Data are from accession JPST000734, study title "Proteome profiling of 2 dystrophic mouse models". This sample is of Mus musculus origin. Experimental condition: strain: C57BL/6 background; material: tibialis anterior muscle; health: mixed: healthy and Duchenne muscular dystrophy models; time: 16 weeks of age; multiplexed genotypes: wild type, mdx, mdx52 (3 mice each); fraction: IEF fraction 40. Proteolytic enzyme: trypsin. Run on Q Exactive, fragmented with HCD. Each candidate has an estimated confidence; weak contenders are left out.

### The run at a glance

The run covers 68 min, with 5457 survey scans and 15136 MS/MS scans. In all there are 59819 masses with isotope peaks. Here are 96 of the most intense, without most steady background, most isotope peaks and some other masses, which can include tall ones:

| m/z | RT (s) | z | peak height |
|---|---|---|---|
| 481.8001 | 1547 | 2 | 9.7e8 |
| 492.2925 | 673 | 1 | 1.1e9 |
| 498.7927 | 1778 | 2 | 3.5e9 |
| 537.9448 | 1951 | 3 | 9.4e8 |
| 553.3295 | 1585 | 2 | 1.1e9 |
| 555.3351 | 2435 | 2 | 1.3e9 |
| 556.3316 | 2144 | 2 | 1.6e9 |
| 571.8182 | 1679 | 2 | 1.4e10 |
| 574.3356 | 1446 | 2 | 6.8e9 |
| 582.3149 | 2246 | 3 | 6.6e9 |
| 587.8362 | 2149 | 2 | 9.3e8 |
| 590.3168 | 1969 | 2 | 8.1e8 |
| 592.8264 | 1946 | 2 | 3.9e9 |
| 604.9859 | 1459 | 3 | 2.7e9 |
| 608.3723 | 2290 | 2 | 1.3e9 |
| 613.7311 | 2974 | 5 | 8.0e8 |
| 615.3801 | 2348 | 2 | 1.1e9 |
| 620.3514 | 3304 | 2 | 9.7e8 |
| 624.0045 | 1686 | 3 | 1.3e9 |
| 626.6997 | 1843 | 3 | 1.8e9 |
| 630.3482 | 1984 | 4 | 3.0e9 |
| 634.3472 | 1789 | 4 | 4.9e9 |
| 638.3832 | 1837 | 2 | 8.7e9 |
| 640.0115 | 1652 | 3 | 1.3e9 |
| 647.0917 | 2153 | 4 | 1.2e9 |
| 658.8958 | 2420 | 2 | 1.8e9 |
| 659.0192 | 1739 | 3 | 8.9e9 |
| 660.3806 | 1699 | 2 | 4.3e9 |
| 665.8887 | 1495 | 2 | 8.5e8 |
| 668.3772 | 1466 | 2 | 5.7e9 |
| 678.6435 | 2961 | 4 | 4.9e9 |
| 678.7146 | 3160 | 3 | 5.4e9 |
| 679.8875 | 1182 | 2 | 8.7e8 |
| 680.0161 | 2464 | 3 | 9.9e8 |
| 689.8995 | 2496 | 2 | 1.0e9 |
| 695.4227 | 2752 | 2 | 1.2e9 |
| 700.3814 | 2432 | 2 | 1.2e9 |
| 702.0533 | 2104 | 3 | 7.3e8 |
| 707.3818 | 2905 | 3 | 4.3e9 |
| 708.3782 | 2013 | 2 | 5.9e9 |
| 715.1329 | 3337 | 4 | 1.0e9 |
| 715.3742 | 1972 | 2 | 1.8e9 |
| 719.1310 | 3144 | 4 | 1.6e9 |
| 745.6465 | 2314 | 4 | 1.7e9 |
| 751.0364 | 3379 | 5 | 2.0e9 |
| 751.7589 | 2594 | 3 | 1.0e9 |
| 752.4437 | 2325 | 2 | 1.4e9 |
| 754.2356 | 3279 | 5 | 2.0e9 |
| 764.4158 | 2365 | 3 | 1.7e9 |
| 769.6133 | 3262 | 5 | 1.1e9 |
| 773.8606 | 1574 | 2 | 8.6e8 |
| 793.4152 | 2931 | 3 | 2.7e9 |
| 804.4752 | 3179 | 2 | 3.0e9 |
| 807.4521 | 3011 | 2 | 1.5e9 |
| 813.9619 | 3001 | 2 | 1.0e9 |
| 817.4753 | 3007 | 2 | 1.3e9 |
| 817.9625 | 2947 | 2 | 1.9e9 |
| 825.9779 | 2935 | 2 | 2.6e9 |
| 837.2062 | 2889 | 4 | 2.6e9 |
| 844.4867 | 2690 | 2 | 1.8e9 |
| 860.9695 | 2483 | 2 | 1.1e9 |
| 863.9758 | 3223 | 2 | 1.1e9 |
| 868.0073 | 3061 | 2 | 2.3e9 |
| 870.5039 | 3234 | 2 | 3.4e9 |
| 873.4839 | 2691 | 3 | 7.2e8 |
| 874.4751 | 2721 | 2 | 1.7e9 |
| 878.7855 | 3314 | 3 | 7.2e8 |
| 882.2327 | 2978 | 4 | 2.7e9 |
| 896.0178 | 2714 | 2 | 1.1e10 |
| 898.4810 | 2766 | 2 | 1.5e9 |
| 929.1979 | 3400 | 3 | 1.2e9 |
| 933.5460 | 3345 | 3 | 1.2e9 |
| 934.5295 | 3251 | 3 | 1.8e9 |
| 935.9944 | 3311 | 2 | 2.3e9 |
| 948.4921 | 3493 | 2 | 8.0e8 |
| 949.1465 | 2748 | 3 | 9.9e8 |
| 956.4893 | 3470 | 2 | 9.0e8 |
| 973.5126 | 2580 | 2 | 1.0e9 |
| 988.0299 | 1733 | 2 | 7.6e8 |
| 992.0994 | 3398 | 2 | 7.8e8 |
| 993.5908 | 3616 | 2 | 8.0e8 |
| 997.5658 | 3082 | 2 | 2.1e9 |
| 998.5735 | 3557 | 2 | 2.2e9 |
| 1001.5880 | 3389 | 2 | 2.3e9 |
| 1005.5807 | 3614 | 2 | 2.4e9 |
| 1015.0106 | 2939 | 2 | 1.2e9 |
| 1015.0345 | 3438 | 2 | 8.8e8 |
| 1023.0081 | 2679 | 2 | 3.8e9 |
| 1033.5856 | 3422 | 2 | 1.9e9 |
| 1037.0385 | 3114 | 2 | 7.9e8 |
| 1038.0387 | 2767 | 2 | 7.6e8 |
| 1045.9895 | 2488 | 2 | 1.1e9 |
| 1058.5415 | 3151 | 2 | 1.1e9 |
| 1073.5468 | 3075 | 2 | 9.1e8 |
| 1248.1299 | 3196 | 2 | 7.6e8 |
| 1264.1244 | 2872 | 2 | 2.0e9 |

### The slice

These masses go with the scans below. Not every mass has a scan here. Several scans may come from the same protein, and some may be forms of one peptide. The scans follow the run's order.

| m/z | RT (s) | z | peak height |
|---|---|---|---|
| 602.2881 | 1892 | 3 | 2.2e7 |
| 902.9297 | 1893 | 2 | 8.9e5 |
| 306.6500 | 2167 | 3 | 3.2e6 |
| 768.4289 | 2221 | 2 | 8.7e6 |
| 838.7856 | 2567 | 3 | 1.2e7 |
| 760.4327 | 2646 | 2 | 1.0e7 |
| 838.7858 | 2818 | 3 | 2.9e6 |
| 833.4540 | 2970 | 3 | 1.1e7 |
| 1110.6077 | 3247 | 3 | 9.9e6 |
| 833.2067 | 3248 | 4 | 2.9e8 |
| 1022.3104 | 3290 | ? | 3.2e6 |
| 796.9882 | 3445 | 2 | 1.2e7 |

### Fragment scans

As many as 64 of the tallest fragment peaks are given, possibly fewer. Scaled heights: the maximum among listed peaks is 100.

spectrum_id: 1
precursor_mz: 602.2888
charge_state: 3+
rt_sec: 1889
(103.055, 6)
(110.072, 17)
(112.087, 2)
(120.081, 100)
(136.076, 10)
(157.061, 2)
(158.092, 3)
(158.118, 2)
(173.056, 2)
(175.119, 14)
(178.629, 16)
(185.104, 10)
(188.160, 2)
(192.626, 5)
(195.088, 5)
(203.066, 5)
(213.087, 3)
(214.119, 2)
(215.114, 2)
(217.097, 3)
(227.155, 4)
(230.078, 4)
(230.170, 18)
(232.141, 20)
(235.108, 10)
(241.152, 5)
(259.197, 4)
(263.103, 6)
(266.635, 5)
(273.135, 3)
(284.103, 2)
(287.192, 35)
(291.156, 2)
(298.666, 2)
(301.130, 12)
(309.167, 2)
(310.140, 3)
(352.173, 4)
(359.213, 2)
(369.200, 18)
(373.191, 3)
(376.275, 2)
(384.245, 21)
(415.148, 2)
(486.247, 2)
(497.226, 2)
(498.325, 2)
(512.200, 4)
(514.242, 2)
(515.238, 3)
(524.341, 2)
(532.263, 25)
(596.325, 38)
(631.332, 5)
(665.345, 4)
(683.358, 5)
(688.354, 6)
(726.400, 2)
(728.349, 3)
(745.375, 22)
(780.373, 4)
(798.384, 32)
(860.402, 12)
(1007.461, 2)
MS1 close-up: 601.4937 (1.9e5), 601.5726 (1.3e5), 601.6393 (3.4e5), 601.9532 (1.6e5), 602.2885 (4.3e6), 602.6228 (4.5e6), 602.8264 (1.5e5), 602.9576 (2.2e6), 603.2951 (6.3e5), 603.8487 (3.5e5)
Assignments:
ion	m/z
imm. H	110.072
imm. R-NH3	112.087
imm. F	120.081
imm. Y	136.076
y1-NH3	158.092
internal-DG	173.056
y1	175.119
y3++	185.104
internal-HG	195.088
internal-DS	203.066
internal-PD	213.087
internal-GGV	214.119
y2-NH3	215.114
internal-DGG	230.078
cleaved tag	230.170
y2	232.141
internal-DF-CO	235.108
a1	259.197
internal-DF	263.103
y4++	266.635
internal-YH-CO	273.135
b1	287.192
internal-YH	301.130
internal-PPD	310.140
y3-NH3	352.173
y3	369.200
y7++	373.191
b2	384.245
internal-PDSD	415.148
internal-PPDSD	512.200
y4-NH3	515.238
y4	532.263
b4	596.325
y5	631.332
b5-H2O	665.345
b5	683.358
y6	688.354
y7-NH3	728.349
y7	745.375
b6-H2O	780.373
b6	798.384
y8	860.402
Matches:
* [+229.1629]-GPPDSDFDGGVYHGR (prob. 99%)

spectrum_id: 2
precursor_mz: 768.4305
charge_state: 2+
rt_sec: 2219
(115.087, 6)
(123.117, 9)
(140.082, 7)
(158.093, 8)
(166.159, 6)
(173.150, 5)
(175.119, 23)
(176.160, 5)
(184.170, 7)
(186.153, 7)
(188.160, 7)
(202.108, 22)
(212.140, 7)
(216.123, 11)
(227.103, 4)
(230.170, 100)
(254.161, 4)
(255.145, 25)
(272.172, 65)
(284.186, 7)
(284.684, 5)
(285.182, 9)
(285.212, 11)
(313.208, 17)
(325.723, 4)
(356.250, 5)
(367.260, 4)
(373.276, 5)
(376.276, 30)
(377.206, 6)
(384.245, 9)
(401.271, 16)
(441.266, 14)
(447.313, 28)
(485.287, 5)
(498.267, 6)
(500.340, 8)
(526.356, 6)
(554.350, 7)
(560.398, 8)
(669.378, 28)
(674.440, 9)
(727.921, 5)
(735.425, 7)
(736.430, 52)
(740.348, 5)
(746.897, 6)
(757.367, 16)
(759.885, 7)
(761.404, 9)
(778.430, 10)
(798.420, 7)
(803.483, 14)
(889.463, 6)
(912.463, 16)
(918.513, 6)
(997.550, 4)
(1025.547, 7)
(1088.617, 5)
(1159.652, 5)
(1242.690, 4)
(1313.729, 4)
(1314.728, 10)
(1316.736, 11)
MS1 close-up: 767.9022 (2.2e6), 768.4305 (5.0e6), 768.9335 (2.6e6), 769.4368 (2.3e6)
Assignments:
ion	m/z
cleaved tag	230.170
y1	376.276
b1	377.206
b2-CH4SO	384.245
b3-CH4SO	441.266
y2	447.313
b4-CH4SO	554.350
y3	560.398
b5-CH4SO	669.378
y4	674.440
p-CH4SO++	736.430
b6-CH4SO	798.420
y5	803.483
b7-CH4SO	912.463
y6	918.513
b8-CH4SO	1025.547
y8	1088.617
y9	1159.652
Matches:
* [+229.1629]-M[+15.9949]AGLDENIAK[+229.1629] (prob. 90%)

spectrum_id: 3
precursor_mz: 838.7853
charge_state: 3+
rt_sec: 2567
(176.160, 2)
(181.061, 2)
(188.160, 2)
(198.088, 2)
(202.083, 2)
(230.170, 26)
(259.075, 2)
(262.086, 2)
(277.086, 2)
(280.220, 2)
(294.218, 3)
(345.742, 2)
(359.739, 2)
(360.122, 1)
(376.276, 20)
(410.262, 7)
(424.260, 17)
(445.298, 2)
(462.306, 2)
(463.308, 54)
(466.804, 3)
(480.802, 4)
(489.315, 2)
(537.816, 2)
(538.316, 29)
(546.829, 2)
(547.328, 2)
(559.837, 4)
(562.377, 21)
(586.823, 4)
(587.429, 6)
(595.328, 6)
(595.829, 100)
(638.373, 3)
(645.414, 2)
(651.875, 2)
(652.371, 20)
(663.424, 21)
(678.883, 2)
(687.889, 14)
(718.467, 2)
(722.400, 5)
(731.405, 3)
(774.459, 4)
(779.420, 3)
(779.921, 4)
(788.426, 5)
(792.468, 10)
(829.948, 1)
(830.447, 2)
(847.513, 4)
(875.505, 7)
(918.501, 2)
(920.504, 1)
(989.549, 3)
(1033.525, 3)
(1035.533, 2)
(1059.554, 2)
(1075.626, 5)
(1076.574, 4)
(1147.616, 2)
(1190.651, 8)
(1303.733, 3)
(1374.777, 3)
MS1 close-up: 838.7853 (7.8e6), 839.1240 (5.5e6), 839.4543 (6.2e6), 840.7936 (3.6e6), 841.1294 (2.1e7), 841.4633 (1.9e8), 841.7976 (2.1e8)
Assignments:
ion	m/z
internal-SN	202.083
cleaved tag	230.170
internal-M[+15.9949]E-H2O	259.075
internal-NM[+15.9949]	262.086
internal-M[+15.9949]E	277.086
b1++	294.218
b2++	359.739
y1	376.276
b3++	424.260
y2-H2O	445.298
y2	463.308
b4++	480.802
b5++	538.316
y3	562.377
b6-H2O++	586.823
b1	587.429
b6++	595.829
y4-H2O	645.414
b7++	652.371
y4	663.424
b8-H2O++	678.883
b8++	687.889
b2	718.467
b9-H2O++	722.400
b9++	731.405
y5-H2O	774.459
b10-H2O++	779.420
b10-NH3++	779.921
b10++	788.426
y5	792.468
b3	847.513
y6-CH4SO	875.505
y7-CH4SO	989.549
y7-H2O	1035.533
b5	1075.626
y8-CH4SO	1076.574
y9-CH4SO	1147.616
b6	1190.651
b7	1303.733
b8	1374.777
Matches:
* [+229.1629]-K[+229.1629]MEIDDLASNM[+15.9949]ETVSK[+229.1629] (prob. 99%)

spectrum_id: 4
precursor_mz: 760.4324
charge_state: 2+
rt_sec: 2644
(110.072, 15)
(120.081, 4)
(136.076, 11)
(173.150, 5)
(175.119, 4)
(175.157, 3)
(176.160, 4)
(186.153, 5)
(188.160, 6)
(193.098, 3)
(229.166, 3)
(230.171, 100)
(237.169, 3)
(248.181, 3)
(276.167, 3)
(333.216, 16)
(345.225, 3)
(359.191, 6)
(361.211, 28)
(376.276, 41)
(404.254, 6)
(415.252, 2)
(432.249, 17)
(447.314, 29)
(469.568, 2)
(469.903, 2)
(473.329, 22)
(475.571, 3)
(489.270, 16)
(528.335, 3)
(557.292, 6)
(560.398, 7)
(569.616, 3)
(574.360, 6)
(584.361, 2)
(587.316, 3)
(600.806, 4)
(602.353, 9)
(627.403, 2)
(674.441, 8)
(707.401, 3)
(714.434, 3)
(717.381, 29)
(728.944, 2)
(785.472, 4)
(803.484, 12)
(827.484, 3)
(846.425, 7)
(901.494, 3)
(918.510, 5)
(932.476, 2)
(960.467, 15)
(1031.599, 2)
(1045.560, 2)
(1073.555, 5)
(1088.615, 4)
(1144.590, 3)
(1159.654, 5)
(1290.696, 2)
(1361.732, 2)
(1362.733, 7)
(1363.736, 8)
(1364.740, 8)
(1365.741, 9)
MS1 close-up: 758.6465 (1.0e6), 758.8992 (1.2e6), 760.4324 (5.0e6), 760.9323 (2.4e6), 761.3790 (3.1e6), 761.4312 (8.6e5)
Relative to scan 2, the neutral mass is about 16.00 Da lighter. Shared peaks include that scan's y1, y2, y3, y4, y5, y6, y8 and y9. Moved by the same mass: scan 2's b1 to 361.211.
Assignments:
ion	m/z
cleaved tag	230.171
a1	333.216
b1	361.211
y1	376.276
a2	404.254
b2	432.249
y2	447.314
b3	489.270
y3	560.398
a4	574.360
b4	602.353
y4	674.441
b5	717.381
y5-H2O	785.472
y5	803.484
b6	846.425
y6	918.510
a7	932.476
b7	960.467
y7	1031.599
a8	1045.560
b8	1073.555
y8	1088.615
b9	1144.590
y9	1159.654
Matches:
* [+229.1629]-MAGLDENIAK[+229.1629] (prob. 99%)

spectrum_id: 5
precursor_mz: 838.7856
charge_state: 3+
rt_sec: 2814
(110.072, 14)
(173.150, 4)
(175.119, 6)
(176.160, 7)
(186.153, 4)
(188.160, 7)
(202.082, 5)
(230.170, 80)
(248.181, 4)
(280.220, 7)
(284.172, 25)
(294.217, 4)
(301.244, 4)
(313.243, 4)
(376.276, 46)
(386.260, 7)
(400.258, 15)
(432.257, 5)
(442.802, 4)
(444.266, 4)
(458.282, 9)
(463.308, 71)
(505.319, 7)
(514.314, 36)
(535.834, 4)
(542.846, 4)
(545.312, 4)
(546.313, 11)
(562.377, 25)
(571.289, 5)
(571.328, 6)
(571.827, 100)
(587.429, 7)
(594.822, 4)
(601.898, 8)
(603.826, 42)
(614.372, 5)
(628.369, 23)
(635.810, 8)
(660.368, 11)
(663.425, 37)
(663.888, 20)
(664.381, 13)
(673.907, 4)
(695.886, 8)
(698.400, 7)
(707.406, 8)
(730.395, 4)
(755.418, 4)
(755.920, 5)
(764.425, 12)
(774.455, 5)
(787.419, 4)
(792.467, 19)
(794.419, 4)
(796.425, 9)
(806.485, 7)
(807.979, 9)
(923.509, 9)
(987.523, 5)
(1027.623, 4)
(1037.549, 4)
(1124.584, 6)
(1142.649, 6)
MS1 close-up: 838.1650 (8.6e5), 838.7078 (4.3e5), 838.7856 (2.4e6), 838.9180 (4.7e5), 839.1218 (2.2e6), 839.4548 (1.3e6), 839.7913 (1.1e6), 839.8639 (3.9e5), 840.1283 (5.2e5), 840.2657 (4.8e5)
Same precursor as scan 3, but 4 min later. A modification may sit on another residue here, which would move the fragments between the two sites. The peaks in common include scan 3's b1, b1++, y1, y2, y3, y4 and y5.
Assignments:
ion	m/z
cleaved tag	230.170
b1++	294.217
y1	376.276
b3++	432.257
y2	463.308
b5++	546.313
y3	562.377
b1	587.429
b6-H2O++	594.822
b6++	603.826
b7++	660.368
y4	663.425
b8++	695.886
b9-H2O++	730.395
y5-H2O	774.455
b10-H2O++	787.419
y5	792.467
b10++	796.425
y6	923.509
b5-CH4SO	1027.623
y7	1037.549
y8	1124.584
b6-CH4SO	1142.649
Matches:
* [+229.1629]-K[+229.1629]M[+15.9949]EIDDLASNMETVSK[+229.1629] (prob. 99%)

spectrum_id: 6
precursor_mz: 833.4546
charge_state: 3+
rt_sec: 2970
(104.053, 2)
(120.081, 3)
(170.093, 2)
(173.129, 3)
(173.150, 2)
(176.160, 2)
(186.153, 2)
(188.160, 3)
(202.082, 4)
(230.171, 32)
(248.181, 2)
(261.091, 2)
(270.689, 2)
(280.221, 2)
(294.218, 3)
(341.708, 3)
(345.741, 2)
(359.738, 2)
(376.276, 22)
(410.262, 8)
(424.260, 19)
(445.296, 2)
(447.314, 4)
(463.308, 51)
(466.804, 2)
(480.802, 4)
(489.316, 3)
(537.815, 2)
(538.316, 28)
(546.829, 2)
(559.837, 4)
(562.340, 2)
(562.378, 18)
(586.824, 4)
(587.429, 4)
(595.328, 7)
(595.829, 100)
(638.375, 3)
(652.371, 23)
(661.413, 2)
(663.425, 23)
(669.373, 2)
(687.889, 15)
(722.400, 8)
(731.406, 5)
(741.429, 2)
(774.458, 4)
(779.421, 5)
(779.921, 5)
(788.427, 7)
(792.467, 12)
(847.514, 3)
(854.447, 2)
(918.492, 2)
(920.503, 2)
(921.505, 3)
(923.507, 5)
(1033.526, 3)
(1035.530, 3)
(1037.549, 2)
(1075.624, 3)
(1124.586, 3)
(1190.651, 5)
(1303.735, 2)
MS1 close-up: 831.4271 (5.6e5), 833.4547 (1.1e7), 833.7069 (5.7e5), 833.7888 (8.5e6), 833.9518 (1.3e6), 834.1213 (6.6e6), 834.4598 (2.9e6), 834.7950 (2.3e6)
Relative to scan 3, this peptide measures about 15.99 Da lighter. Recurring here: scan 3's b8++, b9++, b10++, y1, y2, y3, y4 and y5.
Assignments:
ion	m/z
imm. M	104.053
internal-SN	202.082
cleaved tag	230.171
internal-ME	261.091
b1++	294.218
b2++	359.738
y1	376.276
b3++	424.260
y2-H2O	445.296
y2	463.308
b4++	480.802
b5++	538.316
y3	562.378
b6-H2O++	586.824
b1	587.429
b6++	595.829
b7++	652.371
y4	663.425
b8++	687.889
b9-H2O++	722.400
b9++	731.406
y5-H2O	774.458
b10-H2O++	779.421
b10-NH3++	779.921
b10++	788.427
y5	792.467
b3	847.514
y6	923.507
y7	1037.549
b5	1075.624
y8	1124.586
b6	1190.651
b7	1303.735
Matches:
* [+229.1629]-K[+229.1629]MEIDDLASNMETVSK[+229.1629] (prob. 99%)

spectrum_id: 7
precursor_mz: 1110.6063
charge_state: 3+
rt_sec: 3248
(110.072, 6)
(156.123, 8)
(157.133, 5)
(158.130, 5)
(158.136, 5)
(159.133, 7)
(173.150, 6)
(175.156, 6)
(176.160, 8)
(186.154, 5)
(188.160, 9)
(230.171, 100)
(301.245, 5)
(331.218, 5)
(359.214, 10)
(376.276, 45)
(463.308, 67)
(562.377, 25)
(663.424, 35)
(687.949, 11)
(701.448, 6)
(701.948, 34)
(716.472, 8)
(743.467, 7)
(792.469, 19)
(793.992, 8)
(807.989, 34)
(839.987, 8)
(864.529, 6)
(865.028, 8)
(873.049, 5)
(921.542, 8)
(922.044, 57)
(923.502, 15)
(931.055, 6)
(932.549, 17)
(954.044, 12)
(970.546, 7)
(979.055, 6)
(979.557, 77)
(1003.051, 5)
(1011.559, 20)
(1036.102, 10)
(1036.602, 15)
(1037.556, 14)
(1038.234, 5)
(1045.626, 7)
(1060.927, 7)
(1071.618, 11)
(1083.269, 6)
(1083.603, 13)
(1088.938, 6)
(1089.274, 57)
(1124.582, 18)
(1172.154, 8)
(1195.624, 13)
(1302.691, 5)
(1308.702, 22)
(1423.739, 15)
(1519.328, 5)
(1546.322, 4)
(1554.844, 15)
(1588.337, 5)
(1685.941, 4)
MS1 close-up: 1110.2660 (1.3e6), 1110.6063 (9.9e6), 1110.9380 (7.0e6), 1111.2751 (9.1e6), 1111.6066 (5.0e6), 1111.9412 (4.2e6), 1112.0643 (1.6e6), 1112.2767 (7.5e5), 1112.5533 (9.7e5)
Compared with scan 5, this peptide measures about 815.46 Da heavier. Shared peaks include scan 5's y1, y2, y3, y4, y5, y6, y7 and y8. Moved by the same mass, divided by the ion's charge: that scan's b1++ to 701.948 (b6++ here), b3++ to 839.987 (b8++ here), b5++ to 954.044 (b10++ here), b6++ to 1011.559 (b11++ here).
Assignments:
ion	m/z
cleaved tag	230.171
a1	331.218
b1	359.214
y1	376.276
y2	463.308
y3	562.377
y4	663.424
b6++	701.948
b2	716.472
y5	792.469
b8++	839.987
y6	923.502
b4	932.549
b10++	954.044
b11-NH3++	1003.051
b11++	1011.559
y7	1037.556
b5	1045.626
p-CH4SO+++	1089.274
y8	1124.582
y9	1195.624
y10	1308.702
y11	1423.739
Matches:
* [+229.1629]-EK[+229.1629]SELK[+229.1629]M[+15.9949]EIDDLASNMETVSK[+229.1629] (prob. 99%)

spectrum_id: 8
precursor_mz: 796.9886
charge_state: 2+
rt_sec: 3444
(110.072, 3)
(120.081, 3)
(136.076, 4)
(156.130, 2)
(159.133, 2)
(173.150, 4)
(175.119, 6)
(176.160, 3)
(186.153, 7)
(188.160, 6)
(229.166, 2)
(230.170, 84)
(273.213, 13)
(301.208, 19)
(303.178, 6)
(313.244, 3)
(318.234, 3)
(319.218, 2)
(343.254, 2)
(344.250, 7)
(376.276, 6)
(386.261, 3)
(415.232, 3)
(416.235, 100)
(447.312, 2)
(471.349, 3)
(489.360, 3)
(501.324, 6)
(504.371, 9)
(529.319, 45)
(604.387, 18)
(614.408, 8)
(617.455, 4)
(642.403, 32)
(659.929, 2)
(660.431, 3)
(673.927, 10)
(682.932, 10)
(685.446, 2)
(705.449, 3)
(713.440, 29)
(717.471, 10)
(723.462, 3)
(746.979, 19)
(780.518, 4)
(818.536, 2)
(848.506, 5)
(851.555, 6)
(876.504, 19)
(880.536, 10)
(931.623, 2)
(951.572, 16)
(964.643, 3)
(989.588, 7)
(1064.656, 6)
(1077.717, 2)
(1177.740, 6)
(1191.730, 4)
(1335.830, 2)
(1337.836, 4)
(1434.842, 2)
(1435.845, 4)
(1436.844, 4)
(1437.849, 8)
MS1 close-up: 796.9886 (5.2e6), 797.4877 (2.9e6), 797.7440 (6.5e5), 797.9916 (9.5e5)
Assignments:
ion	m/z
imm. Y	136.076
cleaved tag	230.170
a1	273.213
b1	301.208
y1	376.276
b2	416.235
a3	501.324
b3	529.319
y2	604.387
a4	614.408
b4	642.403
a5	685.446
b5	713.440
y3	717.471
a6	848.506
b6	876.504
y4	880.536
y5	951.572
b7	989.588
y6	1064.656
y7	1177.740
Matches:
* [+229.1629]-ADLIAYLK[+100.0160]K[+229.1629] (prob. 90%)

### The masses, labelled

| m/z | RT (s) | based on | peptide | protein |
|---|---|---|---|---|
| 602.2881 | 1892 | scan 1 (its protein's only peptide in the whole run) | [+229.1629]-GPPDSDFDGGVYHGR | Ube2j1 (rests on one peptide) |
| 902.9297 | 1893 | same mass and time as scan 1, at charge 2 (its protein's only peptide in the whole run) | [+229.1629]-GPPDSDFDGGVYHGR | Ube2j1 (rests on one peptide) |
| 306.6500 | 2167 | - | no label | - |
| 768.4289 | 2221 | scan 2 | [+229.1629]-M[+15.9949]AGLDENIAK[+229.1629] | Myh4 (or a close relative) |
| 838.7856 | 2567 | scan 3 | [+229.1629]-K[+229.1629]MEIDDLASNM[+15.9949]ETVSK[+229.1629] | Myh4 |
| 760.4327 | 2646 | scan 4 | [+229.1629]-MAGLDENIAK[+229.1629] | Myh4 (or a close relative) |
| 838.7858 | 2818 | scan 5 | [+229.1629]-K[+229.1629]M[+15.9949]EIDDLASNMETVSK[+229.1629] | Myh4 |
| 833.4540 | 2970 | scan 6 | [+229.1629]-K[+229.1629]MEIDDLASNMETVSK[+229.1629] | Myh4 |
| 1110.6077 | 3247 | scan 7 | [+229.1629]-EK[+229.1629]SELK[+229.1629]M[+15.9949]EIDDLASNMETVSK[+229.1629] | Myh4 |
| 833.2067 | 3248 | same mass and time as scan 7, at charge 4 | [+229.1629]-EK[+229.1629]SELK[+229.1629]M[+15.9949]EIDDLASNMETVSK[+229.1629] | Myh4 |
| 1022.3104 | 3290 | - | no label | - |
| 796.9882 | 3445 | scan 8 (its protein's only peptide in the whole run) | [+229.1629]-ADLIAYLK[+100.0160]K[+229.1629] | Cycs (rests on one peptide) |

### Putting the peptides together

- Scans 2, 3, 4, 5, 6 and 7: 3 peptides of Myosin-4 (Myh4, Q5SX39). These scans cover residues 986-995 and 1224-1244 of its 1939 residues. 1 of the peptides could also come from a close relative.